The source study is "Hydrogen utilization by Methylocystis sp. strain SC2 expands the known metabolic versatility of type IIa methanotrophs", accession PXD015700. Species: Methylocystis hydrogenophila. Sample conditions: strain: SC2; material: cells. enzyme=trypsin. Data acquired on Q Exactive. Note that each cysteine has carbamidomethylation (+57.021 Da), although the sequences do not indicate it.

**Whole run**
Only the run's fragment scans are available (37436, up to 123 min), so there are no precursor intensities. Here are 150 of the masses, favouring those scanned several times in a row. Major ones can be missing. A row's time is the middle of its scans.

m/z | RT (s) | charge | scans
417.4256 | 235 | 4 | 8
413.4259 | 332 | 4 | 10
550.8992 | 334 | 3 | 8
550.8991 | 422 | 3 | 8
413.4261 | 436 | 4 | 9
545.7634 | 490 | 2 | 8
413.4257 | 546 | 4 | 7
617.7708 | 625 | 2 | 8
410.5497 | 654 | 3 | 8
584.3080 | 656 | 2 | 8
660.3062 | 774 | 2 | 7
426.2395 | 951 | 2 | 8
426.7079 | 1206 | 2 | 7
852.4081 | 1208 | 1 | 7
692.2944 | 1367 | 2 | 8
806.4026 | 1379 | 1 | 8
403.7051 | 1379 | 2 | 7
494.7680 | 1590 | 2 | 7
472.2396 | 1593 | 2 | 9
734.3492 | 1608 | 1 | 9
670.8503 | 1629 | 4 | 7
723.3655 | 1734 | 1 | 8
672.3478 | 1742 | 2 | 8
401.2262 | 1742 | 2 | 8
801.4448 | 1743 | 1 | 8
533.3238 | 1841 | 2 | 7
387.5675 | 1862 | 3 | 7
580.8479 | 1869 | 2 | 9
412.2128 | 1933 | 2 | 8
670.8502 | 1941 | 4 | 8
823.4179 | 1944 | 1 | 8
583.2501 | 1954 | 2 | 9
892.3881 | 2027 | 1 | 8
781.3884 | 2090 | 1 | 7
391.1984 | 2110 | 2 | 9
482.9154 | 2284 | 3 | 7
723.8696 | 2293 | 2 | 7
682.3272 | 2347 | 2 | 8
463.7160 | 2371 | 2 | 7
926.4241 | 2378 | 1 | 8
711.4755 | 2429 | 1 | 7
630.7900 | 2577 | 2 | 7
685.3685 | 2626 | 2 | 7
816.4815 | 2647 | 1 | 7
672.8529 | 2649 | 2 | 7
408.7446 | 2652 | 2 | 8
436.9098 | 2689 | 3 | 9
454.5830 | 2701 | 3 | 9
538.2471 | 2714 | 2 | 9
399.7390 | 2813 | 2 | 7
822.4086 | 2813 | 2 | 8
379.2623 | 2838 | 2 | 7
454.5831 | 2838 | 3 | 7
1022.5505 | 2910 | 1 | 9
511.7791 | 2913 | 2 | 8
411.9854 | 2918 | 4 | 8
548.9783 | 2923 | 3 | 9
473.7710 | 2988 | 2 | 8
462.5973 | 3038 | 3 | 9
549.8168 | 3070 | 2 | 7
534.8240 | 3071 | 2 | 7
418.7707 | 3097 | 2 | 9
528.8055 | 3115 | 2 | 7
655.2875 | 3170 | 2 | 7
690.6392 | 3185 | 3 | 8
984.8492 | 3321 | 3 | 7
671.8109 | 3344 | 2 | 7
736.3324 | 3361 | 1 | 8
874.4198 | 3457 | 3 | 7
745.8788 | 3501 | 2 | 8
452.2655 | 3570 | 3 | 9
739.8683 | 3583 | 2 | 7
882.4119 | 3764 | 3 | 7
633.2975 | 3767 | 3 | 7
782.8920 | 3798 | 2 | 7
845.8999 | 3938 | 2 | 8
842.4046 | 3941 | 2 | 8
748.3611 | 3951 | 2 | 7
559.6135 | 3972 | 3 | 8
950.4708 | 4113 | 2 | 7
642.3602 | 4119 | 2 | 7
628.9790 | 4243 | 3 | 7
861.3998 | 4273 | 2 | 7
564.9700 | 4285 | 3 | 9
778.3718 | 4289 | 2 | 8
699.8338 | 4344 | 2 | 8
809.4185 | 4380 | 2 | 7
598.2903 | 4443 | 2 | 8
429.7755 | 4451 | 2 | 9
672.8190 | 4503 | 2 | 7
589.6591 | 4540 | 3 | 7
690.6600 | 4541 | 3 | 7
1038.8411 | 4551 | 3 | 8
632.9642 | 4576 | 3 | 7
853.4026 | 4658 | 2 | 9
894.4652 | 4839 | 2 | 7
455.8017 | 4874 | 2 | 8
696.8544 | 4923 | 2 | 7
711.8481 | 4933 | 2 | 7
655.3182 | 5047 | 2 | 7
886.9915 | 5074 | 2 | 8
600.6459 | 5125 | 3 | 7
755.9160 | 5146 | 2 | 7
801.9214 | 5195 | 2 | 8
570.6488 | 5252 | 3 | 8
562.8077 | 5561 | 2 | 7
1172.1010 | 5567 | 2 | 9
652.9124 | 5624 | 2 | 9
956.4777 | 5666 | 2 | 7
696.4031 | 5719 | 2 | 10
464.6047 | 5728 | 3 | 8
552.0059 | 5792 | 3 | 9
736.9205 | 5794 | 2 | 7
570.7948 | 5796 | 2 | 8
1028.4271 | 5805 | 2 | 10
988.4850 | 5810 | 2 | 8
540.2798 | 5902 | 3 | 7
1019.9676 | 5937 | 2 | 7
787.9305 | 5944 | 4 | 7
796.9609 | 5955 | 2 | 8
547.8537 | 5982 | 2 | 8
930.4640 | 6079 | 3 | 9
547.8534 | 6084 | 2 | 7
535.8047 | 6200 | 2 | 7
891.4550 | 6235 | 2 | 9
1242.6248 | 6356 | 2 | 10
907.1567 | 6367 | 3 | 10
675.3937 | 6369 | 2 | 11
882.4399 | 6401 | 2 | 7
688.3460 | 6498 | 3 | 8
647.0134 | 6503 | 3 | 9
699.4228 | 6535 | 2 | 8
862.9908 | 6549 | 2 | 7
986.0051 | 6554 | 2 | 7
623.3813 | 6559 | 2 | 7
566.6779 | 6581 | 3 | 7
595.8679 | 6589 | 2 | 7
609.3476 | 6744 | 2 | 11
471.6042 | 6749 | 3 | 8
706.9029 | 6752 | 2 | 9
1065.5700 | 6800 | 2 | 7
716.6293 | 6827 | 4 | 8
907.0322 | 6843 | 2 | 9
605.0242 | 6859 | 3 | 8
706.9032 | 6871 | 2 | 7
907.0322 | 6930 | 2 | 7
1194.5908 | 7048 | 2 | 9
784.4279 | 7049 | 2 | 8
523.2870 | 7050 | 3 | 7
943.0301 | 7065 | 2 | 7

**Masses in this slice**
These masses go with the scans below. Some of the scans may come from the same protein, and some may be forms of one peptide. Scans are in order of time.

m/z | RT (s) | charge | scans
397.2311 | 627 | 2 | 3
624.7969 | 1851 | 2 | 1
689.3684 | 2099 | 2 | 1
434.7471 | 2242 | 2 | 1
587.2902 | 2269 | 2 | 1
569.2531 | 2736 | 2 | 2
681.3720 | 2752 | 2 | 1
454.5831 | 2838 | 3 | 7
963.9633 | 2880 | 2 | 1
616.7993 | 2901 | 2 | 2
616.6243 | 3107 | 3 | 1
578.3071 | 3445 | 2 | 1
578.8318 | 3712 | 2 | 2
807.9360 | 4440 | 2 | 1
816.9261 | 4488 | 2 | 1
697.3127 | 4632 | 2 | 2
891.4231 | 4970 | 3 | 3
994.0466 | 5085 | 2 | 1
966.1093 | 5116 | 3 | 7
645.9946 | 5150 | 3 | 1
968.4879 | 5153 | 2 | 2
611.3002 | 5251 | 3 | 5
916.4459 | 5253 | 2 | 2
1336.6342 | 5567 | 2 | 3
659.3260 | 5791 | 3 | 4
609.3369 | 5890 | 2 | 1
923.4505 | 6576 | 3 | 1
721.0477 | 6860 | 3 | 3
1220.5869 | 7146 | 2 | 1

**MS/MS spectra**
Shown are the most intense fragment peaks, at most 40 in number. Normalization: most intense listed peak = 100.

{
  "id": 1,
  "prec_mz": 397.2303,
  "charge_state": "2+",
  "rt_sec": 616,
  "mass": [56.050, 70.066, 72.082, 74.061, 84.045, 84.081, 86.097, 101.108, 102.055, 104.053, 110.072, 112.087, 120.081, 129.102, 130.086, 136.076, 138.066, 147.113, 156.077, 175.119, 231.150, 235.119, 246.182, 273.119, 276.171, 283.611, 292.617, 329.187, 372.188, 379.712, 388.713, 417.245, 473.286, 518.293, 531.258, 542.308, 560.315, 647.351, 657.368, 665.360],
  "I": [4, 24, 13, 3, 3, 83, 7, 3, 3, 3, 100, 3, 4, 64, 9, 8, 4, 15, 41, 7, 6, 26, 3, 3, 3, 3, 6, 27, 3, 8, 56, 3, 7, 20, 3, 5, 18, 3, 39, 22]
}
First choice: KFTGNVK
Reliability: 99%
Peak annotations: K-NH3 immonium 84.081, y1-H2O 129.102, y6 665.360, y5 518.293, y1 147.113, V immonium 72.082, y1-NH3 130.086, F immonium 120.081, b5-NH3 531.258, int. TGN 273.119, y2 246.182, T immonium 74.061, a1 101.108, int. TGNV 372.188, b2 276.171, y4 417.245, b6 647.351

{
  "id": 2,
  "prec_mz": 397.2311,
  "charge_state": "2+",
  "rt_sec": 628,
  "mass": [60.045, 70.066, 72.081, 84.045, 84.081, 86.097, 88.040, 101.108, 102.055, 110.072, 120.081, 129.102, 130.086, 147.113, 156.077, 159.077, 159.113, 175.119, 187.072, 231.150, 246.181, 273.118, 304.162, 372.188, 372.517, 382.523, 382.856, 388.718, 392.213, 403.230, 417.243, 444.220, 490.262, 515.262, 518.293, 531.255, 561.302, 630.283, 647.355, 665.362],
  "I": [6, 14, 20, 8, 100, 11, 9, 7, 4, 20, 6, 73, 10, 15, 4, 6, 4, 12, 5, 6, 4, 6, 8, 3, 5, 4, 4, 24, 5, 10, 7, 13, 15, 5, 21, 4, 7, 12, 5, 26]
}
Same precursor as scan 1 and at about the same time. Recurring here: scan 1's b6, y1, y2, y4, y5 and y6.
First choice: KFTGNVK
Reliability: 99%
Peak annotations: K-NH3 immonium 84.081, y1-H2O 129.102, y6 665.362, precursor-NH3^2 388.718, y5 518.293, V immonium 72.081, y1 147.113, y1-NH3 130.086, y4 417.243, a1 101.108, F immonium 120.081, int. TGN 273.118, b6 647.355, y2 246.181, b5-NH3 531.255, int. TGNV 372.188

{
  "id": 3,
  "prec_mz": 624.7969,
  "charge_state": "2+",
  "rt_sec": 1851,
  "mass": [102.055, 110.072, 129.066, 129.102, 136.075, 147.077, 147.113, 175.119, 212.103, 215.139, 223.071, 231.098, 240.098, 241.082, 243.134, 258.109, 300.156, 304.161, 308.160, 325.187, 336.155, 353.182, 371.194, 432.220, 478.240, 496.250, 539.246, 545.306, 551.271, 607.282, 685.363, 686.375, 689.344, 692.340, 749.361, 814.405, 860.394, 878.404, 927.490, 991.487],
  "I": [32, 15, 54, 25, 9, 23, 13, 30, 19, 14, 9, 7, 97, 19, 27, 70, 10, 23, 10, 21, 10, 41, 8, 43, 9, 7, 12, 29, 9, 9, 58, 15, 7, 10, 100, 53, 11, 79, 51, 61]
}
First choice: EQLEGM[Oxidation]IQER
Reliability: 99%
Peak annotations: y6 749.361, b2-H2O 240.098, y7 878.404, b2 258.109, y8 991.487, y6-CH4SO 685.363, y7-CH4SO 814.405, y8-CH4SO 927.490, y3 432.220, b3-H2O 353.182, a1 102.055, y1 175.119, y4 545.306, int. LE 243.134, y2 304.161, b2-NH3 241.082, int. LE-CO 215.139, b5-H2O 539.246, y7-H2O 860.394, y5 692.340, int. LEG 300.156, y9-H2O^2 551.271, b3 371.194, y8^2 496.250

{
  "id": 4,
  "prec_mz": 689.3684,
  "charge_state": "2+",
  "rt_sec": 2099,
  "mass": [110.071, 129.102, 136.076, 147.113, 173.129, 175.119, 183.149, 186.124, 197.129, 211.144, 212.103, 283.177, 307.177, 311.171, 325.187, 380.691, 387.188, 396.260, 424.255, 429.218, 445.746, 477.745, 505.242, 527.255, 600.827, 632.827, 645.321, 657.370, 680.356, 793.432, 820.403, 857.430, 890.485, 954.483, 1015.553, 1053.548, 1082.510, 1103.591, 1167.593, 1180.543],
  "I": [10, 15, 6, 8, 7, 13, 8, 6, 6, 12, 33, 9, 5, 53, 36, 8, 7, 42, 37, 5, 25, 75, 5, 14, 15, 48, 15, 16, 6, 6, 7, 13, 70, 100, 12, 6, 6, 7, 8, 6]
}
First choice: IPNVPPHTVTM[Oxidation]R
Reliability: 99%
Peak annotations: y8 954.483, y8^2 477.745, y8-CH4SO 890.485, int. PNV 311.171, y11^2 632.827, a4 396.260, b4 424.255, b3 325.187, int. PN 212.103, y8-CH4SO^2 445.746, precursor-CH4SO^2 657.370, y11-CH4SO^2 600.827, y7 857.430, y1 175.119, b2 211.144, H immonium 110.071, y6^2 380.691, a2 183.149, y10 1167.593, y10-CH4SO 1103.591, y9 1053.548, y7-CH4SO 793.432, int. VP 197.129, b3-H2O 307.177, y4-NH3 505.242, y7^2 429.218

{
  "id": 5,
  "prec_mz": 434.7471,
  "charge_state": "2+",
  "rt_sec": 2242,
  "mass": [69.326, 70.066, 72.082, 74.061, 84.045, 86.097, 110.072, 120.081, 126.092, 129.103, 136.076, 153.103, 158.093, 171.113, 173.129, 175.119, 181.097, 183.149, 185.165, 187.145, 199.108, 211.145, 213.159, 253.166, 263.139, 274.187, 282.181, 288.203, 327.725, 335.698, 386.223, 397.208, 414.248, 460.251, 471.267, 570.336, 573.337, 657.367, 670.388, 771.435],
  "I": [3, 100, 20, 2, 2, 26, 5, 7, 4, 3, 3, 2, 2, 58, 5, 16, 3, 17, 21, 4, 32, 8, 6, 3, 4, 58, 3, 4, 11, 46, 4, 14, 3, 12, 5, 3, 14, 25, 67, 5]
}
First choice: PTPLADVR
Reliability: 99%
Peak annotations: P immonium 70.066, y6 670.388, y2 274.187, a2 171.113, y6^2 335.698, b2 199.108, L/I immonium 86.097, V immonium 72.082, int. PL-CO 183.149, y1 175.119, y5 573.337, int. PLAD 397.208, y4 460.251, int. PL 211.145, y7 771.435, y7^2 386.223, int. PLA 282.181, b2-H2O 181.097, T immonium 74.061, y1-NH3 158.093

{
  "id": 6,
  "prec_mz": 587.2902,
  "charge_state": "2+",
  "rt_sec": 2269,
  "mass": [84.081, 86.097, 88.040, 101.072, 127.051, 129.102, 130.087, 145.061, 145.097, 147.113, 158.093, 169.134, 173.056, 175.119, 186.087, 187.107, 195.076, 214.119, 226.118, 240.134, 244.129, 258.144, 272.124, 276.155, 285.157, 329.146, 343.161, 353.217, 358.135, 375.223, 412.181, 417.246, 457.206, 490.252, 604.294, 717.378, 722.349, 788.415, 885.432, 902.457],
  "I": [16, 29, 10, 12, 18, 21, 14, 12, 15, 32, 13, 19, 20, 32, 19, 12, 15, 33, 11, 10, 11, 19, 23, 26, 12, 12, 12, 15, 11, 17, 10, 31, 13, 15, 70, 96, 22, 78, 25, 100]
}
First choice: GDVNALNDVEK
Reliability: 99%
Peak annotations: y8 902.457, y6 717.378, y7 788.415, y5 604.294, int. VN 214.119, y1 147.113, L/I immonium 86.097, y2 276.155, y8-NH3 885.432, b3 272.124, y1-H2O 129.102, b2 173.056, int. NA 186.087, y2-H2O 258.144, y3 375.223, K-NH3 immonium 84.081, y4 490.252, y1-NH3 130.087, b5 457.206, int. NA-CO 158.093, int. DVN 329.146, a2 145.061, int. LND 343.161, int. VNA 285.157, a3 244.129, D immonium 88.040

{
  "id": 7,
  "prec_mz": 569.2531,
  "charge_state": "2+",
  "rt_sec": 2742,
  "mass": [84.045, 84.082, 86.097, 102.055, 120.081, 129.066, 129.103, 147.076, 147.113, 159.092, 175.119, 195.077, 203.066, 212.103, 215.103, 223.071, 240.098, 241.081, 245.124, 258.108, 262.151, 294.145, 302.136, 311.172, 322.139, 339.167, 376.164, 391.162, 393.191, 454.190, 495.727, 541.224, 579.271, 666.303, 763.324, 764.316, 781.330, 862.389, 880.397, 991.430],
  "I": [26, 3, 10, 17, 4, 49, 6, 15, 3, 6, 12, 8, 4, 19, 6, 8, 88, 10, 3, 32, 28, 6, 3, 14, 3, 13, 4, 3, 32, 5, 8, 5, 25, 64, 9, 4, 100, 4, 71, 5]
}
First choice: EQVDSWMSR
Reliability: 99%
Peak annotations: y6 781.330, b2-H2O 240.098, y7 880.397, y5 666.303, y3 393.191, b2 258.108, y2 262.151, E-H2O immonium 84.045, y4 579.271, a1 102.055, b3-H2O 339.167, y1 175.119, b2-NH3 241.081, y6-H2O 763.324, y8-H2O^2 495.727, W immonium 159.092, int. VD 215.103, y8-NH3 991.430, b5-H2O 541.224, b4-H2O 454.190, y7-H2O 862.389, y3-NH3 376.164, int. DS 203.066, y2-NH3 245.124, int. VDS 302.136

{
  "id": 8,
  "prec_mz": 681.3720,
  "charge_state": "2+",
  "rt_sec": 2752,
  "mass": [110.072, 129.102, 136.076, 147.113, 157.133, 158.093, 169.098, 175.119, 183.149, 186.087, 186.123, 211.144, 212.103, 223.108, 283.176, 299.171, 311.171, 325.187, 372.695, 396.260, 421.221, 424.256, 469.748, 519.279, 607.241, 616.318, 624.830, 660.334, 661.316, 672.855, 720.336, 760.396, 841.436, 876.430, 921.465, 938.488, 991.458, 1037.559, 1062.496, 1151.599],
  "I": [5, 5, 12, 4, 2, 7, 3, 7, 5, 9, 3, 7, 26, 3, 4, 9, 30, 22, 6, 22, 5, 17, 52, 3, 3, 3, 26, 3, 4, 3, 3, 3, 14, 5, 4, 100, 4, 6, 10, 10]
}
Relative to scan 4, the neutral mass is about 15.99 Da lighter. The peaks in common include that scan's b2, b3, b4 and y1. Moved by the same mass, divided by the ion's charge: that scan's y6^2 to 372.695, y7 to 841.436, y7^2 to 421.221, y8 to 938.488, y8^2 to 469.748.
First choice: IPNVPPHTVTMR
Reliability: 99%
Peak annotations: y8 938.488, y8^2 469.748, int. PNV 311.171, int. PN 212.103, y11^2 624.830, a4 396.260, b3 325.187, b4 424.256, y7 841.436, y10 1151.599, b2 211.144, y1-NH3 158.093, y1 175.119, y9 1037.559, y6^2 372.695, a2 183.149, H immonium 110.072, y7^2 421.221, y8-NH3 921.465, precursor-NH3^2 672.855, y9^2 519.279, y11-NH3^2 616.318

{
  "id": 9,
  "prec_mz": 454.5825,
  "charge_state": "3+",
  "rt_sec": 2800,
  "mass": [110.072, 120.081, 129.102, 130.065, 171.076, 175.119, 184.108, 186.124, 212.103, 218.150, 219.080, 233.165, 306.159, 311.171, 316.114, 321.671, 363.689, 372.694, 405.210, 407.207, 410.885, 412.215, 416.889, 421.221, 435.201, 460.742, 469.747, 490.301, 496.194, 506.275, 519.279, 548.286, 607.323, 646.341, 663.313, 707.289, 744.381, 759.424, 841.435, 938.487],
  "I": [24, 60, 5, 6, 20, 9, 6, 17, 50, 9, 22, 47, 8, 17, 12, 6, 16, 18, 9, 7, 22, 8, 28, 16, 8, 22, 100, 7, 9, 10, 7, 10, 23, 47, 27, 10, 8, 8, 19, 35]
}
The same neutral mass as scan 8, in a different charge state. The peaks in common include scan 8's y1, y6^2, y7, y7^2, y8, y8^2 and y9^2.
First choice: IPNVPPHTVTMR
Reliability: 99%
Peak annotations: y8^2 469.747, int. PN 212.103, y8 938.487, y11^3 416.889, H immonium 110.072, y5 607.323, y8-H2O^2 460.742, y7 841.435, y6^2 372.694, int. PNV 311.171, y6-H2O^2 363.689, y7^2 421.221, y4 506.275, y1 175.119, y6 744.381, y2 306.159, y7-H2O^2 412.215, y9^2 519.279, y3 407.207, int. PN-CO 184.108

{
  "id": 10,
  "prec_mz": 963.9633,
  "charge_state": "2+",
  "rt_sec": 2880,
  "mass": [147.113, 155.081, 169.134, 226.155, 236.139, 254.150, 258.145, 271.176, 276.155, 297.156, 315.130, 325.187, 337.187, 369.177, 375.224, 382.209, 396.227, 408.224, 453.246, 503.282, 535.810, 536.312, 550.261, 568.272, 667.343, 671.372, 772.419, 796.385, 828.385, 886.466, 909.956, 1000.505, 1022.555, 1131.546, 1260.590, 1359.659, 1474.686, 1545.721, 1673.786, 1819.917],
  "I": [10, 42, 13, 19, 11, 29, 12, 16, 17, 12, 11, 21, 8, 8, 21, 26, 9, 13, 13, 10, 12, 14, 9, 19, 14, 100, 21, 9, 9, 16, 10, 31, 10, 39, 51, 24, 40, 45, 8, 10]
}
First choice: GPVQADVEMNNTPAQVEK
Reliability: 99%
Peak annotations: y6 671.372, y11 1260.590, y14 1545.721, b2 155.081, y13 1474.686, y10 1131.546, y9 1000.505, b3 254.150, b4 382.209, y12 1359.659, y3 375.224, int. PVQ 325.187, y7 772.419, a3 226.155, b6 568.272, y2 276.155, y8 886.466, b7 667.343, b5 453.246, int. PAQ 297.156, y2-H2O 258.145, int. QAD 315.130, b3-H2O 236.139, y4 503.282, y1 147.113, b8 796.385, int. PVQA 396.227, b6-H2O 550.261, y15-H2O^2 828.385, y15 1673.786

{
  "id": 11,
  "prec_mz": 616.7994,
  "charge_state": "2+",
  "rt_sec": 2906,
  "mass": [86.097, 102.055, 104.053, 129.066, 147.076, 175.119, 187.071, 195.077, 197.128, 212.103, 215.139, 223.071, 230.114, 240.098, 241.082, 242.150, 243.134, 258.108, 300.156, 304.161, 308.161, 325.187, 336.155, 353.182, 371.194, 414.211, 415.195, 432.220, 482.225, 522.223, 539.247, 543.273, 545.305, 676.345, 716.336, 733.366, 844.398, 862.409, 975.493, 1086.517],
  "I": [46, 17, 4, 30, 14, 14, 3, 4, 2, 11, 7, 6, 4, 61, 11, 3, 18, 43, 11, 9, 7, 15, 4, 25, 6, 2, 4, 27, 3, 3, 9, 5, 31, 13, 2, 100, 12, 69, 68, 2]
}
Compared with scan 3, this peptide measures about 16.00 Da lighter. The peaks in common include that scan's b2, b3, y1, y2, y3 and y4. Moved by the same mass: scan 3's y5 to 676.345, y6 to 733.366, y7 to 862.409, y8 to 975.493.
First choice: EQLEGMIQER
Reliability: 99%
Peak annotations: y6 733.366, y7 862.409, y8 975.493, b2-H2O 240.098, L/I immonium 86.097, b2 258.108, y4 545.305, y3 432.220, b3-H2O 353.182, int. LE 243.134, a1 102.055, y1 175.119, y5 676.345, y7-H2O 844.398, int. LEG 300.156, b2-NH3 241.082, y2 304.161, b5-H2O 539.247, int. LE-CO 215.139, b3 371.194, y9-H2O^2 543.273, a2 230.114, M immonium 104.053, y3-NH3 415.195, int. QL 242.150, b4-H2O 482.225, int. EG 187.071, y9-NH3 1086.517, y6-NH3 716.336, y3-H2O 414.211

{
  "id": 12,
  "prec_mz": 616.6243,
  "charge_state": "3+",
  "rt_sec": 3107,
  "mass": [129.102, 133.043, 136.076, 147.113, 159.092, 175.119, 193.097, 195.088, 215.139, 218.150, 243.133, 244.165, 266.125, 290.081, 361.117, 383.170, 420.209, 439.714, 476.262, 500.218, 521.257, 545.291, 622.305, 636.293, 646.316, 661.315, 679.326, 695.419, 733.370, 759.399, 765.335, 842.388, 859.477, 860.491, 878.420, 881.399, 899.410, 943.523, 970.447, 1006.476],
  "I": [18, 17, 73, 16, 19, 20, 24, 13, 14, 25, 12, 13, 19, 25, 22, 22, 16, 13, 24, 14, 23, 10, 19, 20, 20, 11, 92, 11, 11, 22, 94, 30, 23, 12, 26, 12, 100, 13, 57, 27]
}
First choice: GHAPLCELAGYGTTSDAK
Reliability: 99%
Peak annotations: y9 899.410, b7 765.335, y7 679.326, Y immonium 136.076, y10 970.447, y8 842.388, b10 1006.476, b8 878.420, int. CE 290.081, y2 218.150, b5 476.262, y5 521.257, b7^2 383.170, b6 636.293, b3 266.125, y6 622.305, y1-H2O 129.102, C(cam) immonium 133.043, y1 147.113, y4 420.209, int. EL-CO 215.139, int. PLCE 500.218, b2 195.088, b8^2 439.714, y9-H2O 881.399, int. EL 243.133, y7-H2O 661.315

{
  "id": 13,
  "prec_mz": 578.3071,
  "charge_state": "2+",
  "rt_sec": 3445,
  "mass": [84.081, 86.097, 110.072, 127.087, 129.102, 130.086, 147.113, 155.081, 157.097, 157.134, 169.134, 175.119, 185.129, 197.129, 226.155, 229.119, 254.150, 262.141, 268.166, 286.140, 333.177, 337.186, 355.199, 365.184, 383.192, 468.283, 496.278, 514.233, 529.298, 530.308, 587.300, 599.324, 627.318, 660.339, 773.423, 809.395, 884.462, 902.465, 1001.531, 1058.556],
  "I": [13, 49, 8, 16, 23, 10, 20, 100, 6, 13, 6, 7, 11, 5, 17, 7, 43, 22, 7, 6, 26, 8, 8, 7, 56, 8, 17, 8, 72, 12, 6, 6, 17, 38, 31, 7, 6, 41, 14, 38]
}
First choice: PGVEIMPVADK
Reliability: 99%
Peak annotations: b2 155.081, y5 529.298, b4 383.192, L/I immonium 86.097, b3 254.150, y8 902.465, y6 660.339, y10 1058.556, y7 773.423, y3 333.177, y1-H2O 129.102, y2 262.141, y1 147.113, b5 496.278, a3 226.155, b6 627.318, a2 127.087, y9 1001.531, K-NH3 immonium 84.081, y1-NH3 130.086, a4 355.199, a5 468.283, b4-H2O 365.184, int. VE 229.119, int. PVA 268.166, int. GVE 286.140, int. GV 157.097, a6 599.324, int. PV-CO 169.134, y8-H2O 884.462, int. PV 197.129

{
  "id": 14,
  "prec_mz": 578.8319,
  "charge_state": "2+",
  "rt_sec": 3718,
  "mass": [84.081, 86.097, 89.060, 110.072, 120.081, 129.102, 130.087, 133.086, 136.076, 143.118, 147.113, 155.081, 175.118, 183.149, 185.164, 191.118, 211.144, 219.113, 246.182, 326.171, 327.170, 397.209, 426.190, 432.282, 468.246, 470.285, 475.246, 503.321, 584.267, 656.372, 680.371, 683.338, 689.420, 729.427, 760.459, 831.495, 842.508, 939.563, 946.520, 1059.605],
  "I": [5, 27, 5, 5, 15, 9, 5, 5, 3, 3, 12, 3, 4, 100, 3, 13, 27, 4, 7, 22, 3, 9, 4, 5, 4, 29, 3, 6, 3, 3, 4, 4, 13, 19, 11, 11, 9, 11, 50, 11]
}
First choice: PIDAASVASVVK
Reliability: 99%
Peak annotations: a2 183.149, y10 946.520, L/I immonium 86.097, b2 211.144, b3 326.171, y7 689.420, y1 147.113, y8 760.459, y11 1059.605, y9 831.495, y1-H2O 129.102, b4 397.209, y2 246.182, y5 503.321, K-NH3 immonium 84.081, y4 432.282, y1-NH3 130.087, b5 468.246

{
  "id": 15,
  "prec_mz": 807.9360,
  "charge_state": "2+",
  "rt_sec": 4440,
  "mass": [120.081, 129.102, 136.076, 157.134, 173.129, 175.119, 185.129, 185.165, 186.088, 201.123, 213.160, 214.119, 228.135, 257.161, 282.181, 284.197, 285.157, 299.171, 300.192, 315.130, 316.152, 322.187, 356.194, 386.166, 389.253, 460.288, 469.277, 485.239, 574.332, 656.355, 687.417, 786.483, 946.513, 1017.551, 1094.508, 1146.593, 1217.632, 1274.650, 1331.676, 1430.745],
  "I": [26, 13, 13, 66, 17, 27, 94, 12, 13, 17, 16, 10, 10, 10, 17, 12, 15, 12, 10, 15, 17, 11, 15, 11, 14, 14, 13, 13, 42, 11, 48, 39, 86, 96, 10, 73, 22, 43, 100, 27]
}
First choice: AIVGGAEACVINATIR
Reliability: 99%
Peak annotations: y13 1331.676, y9 1017.551, b2 185.129, y8 946.513, y10 1146.593, a2 157.134, y6 687.417, y12 1274.650, y5 574.332, y7 786.483, y1 175.119, y14 1430.745, y11 1217.632, int. IV 213.160, int. VGGA 285.157, int. GGAE 315.130, y4 460.288, y3 389.253, int. NA 186.088, b6 469.277, int. IV-CO 185.165, int. INA 299.171, b3 284.197, int. VGG 214.119, int. IN 228.135

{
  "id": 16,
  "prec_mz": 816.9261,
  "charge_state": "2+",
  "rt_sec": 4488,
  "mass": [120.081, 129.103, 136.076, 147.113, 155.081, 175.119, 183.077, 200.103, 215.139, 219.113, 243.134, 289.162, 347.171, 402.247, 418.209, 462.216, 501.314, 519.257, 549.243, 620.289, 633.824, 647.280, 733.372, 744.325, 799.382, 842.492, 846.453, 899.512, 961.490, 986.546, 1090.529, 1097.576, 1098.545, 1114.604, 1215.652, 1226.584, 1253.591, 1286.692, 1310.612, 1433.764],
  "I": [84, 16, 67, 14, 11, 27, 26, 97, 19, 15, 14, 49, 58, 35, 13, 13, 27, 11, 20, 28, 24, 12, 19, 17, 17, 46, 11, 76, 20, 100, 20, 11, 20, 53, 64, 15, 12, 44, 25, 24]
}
First choice: AQFATQSGPMLVIGGR
Reliability: 99%
Peak annotations: y10 986.546, b2 200.103, F immonium 120.081, y9 899.512, y12 1215.652, b3 347.171, y11 1114.604, y3 289.162, y8 842.492, y13 1286.692, y4 402.247, y1 175.119, y5 501.314, b2-NH3 183.077, y14 1433.764, int. FA 219.113, b4 418.209, y11-NH3 1097.576, int. GP 155.081, b5 519.257

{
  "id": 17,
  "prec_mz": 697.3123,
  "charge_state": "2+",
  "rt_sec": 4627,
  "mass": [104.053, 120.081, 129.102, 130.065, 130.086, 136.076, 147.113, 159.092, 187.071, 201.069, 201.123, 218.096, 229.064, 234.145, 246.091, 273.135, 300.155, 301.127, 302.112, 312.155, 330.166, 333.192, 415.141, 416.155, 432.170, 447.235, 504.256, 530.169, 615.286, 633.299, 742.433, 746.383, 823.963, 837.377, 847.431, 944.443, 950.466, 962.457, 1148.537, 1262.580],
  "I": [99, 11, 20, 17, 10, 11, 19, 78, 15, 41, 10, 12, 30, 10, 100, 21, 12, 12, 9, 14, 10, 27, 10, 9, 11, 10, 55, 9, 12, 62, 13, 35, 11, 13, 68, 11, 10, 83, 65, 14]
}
First choice: MNWDTIEGNWK
Reliability: 99%
Peak annotations: b2 246.091, M immonium 104.053, y8 962.457, W immonium 159.092, y7 847.431, y9 1148.537, y5 633.299, y4 504.256, y6 746.383, b2-NH3 229.064, y2 333.192, int. NW-CO 273.135, y1-H2O 129.102, y1 147.113, int. EG 187.071, int. DTI-H2O 312.155, y10 1262.580, int. NW 301.127, int. IEG 300.155, y5-H2O 615.286, a2 218.096, y8-H2O 944.443, b3 432.170, y1-NH3 130.086, int. DTI 330.166, b3-NH3 415.141, y3 447.235, b4-NH3 530.169, int. NWD 416.155, int. WD 302.112

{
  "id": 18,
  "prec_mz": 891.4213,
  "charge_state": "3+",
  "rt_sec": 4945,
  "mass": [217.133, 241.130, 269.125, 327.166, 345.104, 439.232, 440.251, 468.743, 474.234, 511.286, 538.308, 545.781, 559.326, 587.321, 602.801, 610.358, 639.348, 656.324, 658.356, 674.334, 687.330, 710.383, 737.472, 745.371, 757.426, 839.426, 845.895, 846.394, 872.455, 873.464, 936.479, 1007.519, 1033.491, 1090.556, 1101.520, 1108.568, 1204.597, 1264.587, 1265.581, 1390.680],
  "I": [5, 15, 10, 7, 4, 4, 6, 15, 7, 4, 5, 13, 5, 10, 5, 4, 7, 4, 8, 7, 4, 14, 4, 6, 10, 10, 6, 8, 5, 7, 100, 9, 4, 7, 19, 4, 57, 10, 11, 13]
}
First choice: unknown

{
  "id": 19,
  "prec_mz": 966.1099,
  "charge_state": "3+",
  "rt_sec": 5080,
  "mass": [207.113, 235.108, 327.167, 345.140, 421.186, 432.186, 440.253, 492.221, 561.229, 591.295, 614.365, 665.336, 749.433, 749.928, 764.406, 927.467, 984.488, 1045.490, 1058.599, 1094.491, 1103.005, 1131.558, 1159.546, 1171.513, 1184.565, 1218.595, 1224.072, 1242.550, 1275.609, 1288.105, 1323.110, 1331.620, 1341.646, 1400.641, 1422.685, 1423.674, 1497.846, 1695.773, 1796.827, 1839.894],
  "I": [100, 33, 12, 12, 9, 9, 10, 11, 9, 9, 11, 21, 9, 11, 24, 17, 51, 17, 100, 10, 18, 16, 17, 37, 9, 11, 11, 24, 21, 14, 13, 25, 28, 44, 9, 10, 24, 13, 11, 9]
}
First choice: TFSGAEVDGVHTGSEFGSFGYVNNYVR
Reliability: 90%
Peak annotations: y8 984.488, y6 764.406, y5 665.336, y11 1275.609, y20^2 1103.005, y19^2 1045.490, y7 927.467, y9 1131.558, y15 1695.773, int. SGAE 345.140, y10 1218.595, y16 1796.827, y20-NH3^2 1094.491, y12 1422.685
Probable second peptide in the scan: FQPRPEASAAESEPGTALPSFITAPVAR, 3+, precursor 966.50. Ions: y6 614.365, y10 1058.599, b11 1184.565, b13 1400.641, y15 1497.846, b18 1839.894

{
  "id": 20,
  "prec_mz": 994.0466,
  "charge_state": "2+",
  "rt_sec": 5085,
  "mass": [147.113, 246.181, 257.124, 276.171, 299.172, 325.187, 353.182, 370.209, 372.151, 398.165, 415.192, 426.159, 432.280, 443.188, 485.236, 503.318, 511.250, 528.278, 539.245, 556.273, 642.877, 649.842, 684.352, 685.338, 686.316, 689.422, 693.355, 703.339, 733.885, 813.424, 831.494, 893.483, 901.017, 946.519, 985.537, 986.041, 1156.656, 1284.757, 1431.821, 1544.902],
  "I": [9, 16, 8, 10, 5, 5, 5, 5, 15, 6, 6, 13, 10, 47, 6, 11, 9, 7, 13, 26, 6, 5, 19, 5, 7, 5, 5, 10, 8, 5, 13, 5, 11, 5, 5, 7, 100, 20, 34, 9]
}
First choice: no confident match

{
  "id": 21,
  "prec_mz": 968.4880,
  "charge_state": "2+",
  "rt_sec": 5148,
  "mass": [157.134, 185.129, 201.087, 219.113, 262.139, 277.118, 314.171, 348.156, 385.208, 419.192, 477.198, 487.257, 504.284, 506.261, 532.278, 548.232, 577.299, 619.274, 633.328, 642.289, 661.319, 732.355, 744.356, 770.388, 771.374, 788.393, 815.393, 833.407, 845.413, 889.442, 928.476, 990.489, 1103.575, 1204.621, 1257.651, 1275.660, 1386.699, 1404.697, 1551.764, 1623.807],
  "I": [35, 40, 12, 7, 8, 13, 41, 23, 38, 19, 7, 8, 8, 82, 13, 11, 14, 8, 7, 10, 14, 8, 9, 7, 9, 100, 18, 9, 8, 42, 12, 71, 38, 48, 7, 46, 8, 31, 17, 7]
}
First choice: AIEAFEATLTTPNAPFDK
Reliability: 99%
Peak annotations: y7 788.393, y4 506.261, y9 990.489, y11 1204.621, y12 1275.660, y8 889.442, b3 314.171, b2 185.129, b4 385.208, y10 1103.575, a2 157.134, y13 1404.697, int. EAF 348.156, int. AFEA 419.192, b8-H2O 815.393, y14 1551.764, y5 577.299, b6 661.319, b5 532.278, int. FE 277.118, b9-H2O 928.476, int. EA 201.087, int. PNAPFD 642.289, b8 833.407, y7-NH3 771.374, y2 262.139, b7 732.355, a5 504.284, y13-H2O 1386.699, a6 633.328, int. AF 219.113, int. EAFE 477.198, y12-H2O 1257.651, y7-H2O 770.388

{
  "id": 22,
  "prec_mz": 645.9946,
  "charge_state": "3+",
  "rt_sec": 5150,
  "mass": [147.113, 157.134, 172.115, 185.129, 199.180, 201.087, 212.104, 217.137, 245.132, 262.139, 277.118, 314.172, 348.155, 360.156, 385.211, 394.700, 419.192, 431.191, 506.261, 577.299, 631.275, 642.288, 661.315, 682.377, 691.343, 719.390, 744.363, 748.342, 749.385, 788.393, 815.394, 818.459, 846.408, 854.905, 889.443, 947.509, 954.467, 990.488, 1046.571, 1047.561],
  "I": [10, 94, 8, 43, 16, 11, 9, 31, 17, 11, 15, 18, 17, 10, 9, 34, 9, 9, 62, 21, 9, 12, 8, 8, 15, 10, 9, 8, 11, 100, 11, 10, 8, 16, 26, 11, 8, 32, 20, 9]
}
Same neutral mass as scan 21, in a different charge state and at about the same time. The peaks in common include scan 21's b4, b6, y2, y4, y5, y7, y8 and y9.
First choice: AIEAFEATLTTPNAPFDK
Reliability: 99%
Peak annotations: y7 788.393, a2 157.134, y4 506.261, b2 185.129, y7^2 394.700, y9 990.488, y8 889.443, y5 577.299, b3 314.172, int. EAF 348.155, int. FE 277.118, y6 691.343, int. PNAPFD 642.288, y2 262.139, b8-H2O 815.394, int. EA 201.087, y1 147.113, int. PFD 360.156, int. PN 212.104, b4 385.211, int. APFD 431.191, int. AFEA 419.192, b6 661.315

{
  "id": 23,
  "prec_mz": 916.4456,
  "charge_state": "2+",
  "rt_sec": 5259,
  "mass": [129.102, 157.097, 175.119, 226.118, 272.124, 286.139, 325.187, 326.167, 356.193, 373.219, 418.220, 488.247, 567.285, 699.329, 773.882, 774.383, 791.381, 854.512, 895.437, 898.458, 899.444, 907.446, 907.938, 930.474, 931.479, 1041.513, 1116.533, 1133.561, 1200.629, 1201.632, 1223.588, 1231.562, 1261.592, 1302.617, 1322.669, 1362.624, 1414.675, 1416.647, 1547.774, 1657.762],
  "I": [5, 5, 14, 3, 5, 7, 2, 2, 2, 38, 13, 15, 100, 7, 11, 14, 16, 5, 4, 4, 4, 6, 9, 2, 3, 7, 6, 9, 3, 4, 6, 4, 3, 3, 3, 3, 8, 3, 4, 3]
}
First choice: unassigned

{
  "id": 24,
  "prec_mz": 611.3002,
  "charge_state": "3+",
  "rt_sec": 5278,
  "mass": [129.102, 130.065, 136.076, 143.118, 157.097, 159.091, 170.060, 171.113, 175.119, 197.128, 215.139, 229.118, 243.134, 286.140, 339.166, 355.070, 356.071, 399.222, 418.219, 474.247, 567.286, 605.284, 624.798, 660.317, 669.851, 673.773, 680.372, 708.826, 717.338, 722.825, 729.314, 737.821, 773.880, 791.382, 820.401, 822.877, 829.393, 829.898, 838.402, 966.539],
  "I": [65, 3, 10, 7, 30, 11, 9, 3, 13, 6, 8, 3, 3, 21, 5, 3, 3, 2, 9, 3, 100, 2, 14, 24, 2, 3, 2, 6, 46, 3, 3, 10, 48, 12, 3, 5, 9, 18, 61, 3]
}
First choice: unassigned

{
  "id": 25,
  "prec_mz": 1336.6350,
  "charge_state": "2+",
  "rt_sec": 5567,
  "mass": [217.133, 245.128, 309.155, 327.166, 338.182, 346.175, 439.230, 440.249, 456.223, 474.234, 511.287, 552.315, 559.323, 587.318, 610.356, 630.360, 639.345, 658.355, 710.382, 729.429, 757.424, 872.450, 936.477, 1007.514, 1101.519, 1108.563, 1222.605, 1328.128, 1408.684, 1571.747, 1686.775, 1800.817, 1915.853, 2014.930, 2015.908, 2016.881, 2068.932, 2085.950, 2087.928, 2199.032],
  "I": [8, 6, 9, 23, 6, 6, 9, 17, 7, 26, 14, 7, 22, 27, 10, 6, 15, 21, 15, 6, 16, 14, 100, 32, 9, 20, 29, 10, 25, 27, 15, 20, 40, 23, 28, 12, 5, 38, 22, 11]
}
First choice: unidentified

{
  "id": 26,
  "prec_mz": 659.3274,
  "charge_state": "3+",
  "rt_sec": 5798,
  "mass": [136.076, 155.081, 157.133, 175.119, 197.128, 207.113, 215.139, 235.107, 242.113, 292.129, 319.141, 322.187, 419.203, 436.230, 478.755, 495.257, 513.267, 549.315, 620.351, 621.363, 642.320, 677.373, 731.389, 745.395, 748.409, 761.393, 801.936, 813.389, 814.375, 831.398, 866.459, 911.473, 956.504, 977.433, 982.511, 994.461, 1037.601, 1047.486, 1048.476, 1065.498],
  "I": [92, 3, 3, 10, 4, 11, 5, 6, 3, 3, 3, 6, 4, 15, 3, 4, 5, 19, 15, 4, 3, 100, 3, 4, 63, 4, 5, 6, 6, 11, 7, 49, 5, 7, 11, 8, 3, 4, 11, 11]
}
First choice: none found

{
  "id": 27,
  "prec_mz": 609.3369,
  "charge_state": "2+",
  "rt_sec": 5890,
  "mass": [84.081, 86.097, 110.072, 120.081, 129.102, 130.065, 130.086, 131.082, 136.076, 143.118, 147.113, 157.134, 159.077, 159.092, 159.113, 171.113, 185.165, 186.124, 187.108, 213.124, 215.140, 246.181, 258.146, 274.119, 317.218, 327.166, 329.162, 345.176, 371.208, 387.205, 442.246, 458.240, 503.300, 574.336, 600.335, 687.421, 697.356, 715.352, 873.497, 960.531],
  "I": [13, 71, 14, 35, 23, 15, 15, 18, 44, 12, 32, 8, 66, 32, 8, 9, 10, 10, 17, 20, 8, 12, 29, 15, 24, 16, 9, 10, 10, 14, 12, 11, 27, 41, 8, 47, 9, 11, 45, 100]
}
First choice: TGVSWLAWAVK
Reliability: 99%
Peak annotations: y8 960.531, L/I immonium 86.097, b2 159.077, y6 687.421, y7 873.497, y5 574.336, y1 147.113, W immonium 159.092, b3 258.146, y4 503.300, y3 317.218, y1-H2O 129.102, a2 131.082, int. VS 187.108, b4-H2O 327.166, int. SW 274.119, y1-NH3 130.086, int. SWL 387.205, K-NH3 immonium 84.081, int. LAWA 442.246, y2 246.181, int. AV-CO 143.118, int. SWLA 458.240, b4 345.176, int. WLA 371.208, int. AWA 329.162, int. AV 171.113, int. VS-CO 159.113, precursor-H2O^2 600.335

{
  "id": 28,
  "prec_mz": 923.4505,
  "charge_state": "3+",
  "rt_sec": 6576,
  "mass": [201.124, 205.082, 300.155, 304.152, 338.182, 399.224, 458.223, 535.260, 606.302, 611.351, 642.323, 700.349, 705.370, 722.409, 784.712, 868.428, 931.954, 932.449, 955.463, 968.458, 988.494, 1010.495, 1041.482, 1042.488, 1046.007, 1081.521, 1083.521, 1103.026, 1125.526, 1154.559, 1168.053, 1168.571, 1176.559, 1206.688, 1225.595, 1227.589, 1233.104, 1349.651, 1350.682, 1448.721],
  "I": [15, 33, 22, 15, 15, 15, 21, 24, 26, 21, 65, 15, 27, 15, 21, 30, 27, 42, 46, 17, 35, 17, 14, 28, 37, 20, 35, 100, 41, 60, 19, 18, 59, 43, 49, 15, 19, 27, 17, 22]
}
First choice: no reliable match

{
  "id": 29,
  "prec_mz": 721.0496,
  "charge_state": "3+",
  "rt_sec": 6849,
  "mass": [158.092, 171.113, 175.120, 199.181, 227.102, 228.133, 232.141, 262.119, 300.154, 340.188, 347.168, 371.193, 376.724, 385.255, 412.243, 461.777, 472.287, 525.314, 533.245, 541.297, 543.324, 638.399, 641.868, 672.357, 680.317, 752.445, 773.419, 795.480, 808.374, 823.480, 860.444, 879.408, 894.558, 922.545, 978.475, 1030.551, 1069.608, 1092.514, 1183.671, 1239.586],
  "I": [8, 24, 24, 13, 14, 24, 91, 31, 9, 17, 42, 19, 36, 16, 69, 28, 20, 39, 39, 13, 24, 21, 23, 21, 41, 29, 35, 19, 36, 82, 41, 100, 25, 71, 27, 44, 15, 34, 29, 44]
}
First choice: RAPTVLNAVFNVAQFWDGR
Reliability: 99%
Peak annotations: y7 879.408, y2 232.141, b8 823.480, b9 922.545, b8^2 412.243, y10 1239.586, y3 347.168, y5 680.317, y4 533.245, b5 525.314, y6 808.374, b7^2 376.724, y9 1092.514, int. FN 262.119, b11 1183.671, b7 752.445, b9^2 461.777, y8 978.475, a9 894.558, y1 175.120, int. LN 228.133, int. AV 171.113, b12^2 641.868, b6 638.399, a8 795.480, b10 1069.608, y1-NH3 158.092

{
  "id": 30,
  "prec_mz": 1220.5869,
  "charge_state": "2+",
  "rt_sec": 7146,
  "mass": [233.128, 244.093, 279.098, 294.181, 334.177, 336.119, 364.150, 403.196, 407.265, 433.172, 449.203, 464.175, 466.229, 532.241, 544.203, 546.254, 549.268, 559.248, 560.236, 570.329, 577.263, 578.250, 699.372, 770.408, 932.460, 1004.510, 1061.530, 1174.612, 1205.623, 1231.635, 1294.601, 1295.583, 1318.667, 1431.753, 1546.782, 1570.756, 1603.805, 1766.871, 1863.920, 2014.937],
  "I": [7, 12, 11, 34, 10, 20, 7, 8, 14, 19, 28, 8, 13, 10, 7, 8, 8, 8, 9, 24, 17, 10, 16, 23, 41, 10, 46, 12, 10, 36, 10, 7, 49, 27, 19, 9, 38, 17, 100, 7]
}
First choice: LGYDQPYGDLSGLGAYAEYIFK
Reliability: 99%
Peak annotations: y17 1863.920, y12 1318.667, y9 1061.530, y17^2 932.460, y15 1603.805, y11 1231.635, y2 294.181, b4 449.203, y13 1431.753, y4 570.329, y6 770.408, int. GYD 336.119, int. PYGD 433.172, y14 1546.782, b5 577.263, y16 1766.871, y5 699.372, y3 407.265, y10 1174.612, int. DQ 244.093, int. YD 279.098, b3 334.177, y8 1004.510, b5-NH3 560.236, a5 549.268, b5-H2O 559.248, int. PYGDL 546.254, int. GYDQ 464.175, int. YAE 364.150

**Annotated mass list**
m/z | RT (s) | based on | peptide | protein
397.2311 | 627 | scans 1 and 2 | KFTGNVK | CsbD family protein (A0A3G8M8H1)
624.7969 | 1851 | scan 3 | EQLEGM[Oxidation]IQER | CsbD family protein (A0A3G8M8H1)
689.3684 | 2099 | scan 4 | IPNVPPHTVTM[Oxidation]R | TonB-dependent receptor (A0ABX6EMH0)
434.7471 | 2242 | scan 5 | PTPLADVR | TonB-dependent receptor (A0ABX6EMH0)
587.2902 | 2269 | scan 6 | GDVNALNDVEK | Cytochrome-c peroxidase (A0ABX6EKG8)
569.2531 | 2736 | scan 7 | EQVDSWMSR | CsbD family protein (A0A3G8M8H1)
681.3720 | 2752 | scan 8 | IPNVPPHTVTMR | TonB-dependent receptor (A0ABX6EMH0)
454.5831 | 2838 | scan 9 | IPNVPPHTVTMR | TonB-dependent receptor (A0ABX6EMH0)
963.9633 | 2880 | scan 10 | GPVQADVEMNNTPAQVEK | Cytochrome-c peroxidase (A0ABX6EKG8)
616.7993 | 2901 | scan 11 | EQLEGMIQER | CsbD family protein (A0A3G8M8H1)
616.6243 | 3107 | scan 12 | GHAPLCELAGYGTTSDAK | Nodulation protein E (A0ABX6EKY9)
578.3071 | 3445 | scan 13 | PGVEIMPVADK | Cytochrome-c peroxidase (A0ABX6EKG8)
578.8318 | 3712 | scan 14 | PIDAASVASVVK | Cytochrome-c peroxidase (A0ABX6EKG8)
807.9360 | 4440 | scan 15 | AIVGGAEACVINATIR | Nodulation protein E (A0ABX6EKY9)
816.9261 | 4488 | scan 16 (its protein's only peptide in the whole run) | AQFATQSGPMLVIGGR | Phosphodiester glycosidase domain-containing protein (A0ABX6EGS6) (rests on one peptide)
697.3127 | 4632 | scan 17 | MNWDTIEGNWK | CsbD family protein (A0A3G8M8H1)
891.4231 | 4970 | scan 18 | unlabelled | -
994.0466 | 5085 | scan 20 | unlabelled | -
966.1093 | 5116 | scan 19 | TFSGAEVDGVHTGSEFGSFGYVNNYVR | TonB-dependent receptor (A0ABX6EMH0)
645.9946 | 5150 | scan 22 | AIEAFEATLTTPNAPFDK | Cytochrome-c peroxidase (A0ABX6EKG8)
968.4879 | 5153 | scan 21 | AIEAFEATLTTPNAPFDK | Cytochrome-c peroxidase (A0ABX6EKG8)
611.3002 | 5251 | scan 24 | unlabelled | -
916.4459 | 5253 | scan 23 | unlabelled | -
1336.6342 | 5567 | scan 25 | unlabelled | -
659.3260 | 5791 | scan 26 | unlabelled | -
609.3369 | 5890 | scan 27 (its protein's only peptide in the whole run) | TGVSWLAWAVK | Amino acid permease (A0ABX6EEP4) (rests on one peptide)
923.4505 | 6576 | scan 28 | unlabelled | -
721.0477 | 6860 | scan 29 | RAPTVLNAVFNVAQFWDGR | Cytochrome-c peroxidase (A0ABX6EKG8)
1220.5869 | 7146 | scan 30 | LGYDQPYGDLSGLGAYAEYIFK | TonB-dependent receptor (A0ABX6EMH0)

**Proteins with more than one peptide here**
- Scans 1, 2, 3, 7, 11 and 17: 4 peptides of CsbD family protein (EHO51_16570, A0A3G8M8H1, Methylocystis rosea). These scans cover residues 1-18, 37-46 and 56-64 of its 65 residues.
- Scans 4, 5, 8, 9, 19 and 30: 4 peptides of TonB-dependent receptor (F7D13_10790, A0ABX6EMH0, Methylocystis rosea). These scans cover residues 81-88, 183-209 and 657-690 of its 792 residues.
- Scans 6, 10, 13, 14, 21, 22 and 29: 6 peptides of Cytochrome-c peroxidase (F7D13_15315, A0ABX6EKG8, Methylocystis rosea). These scans cover residues 34-45, 102-120, 130-147, 178-195, 199-209 and 243-253 of its 345 residues.
- Scans 12 and 15: 2 peptides of Nodulation protein E (F7D13_14135, A0ABX6EKY9, Methylocystis rosea). These scans cover residues 192-207 and 251-268 of its 411 residues.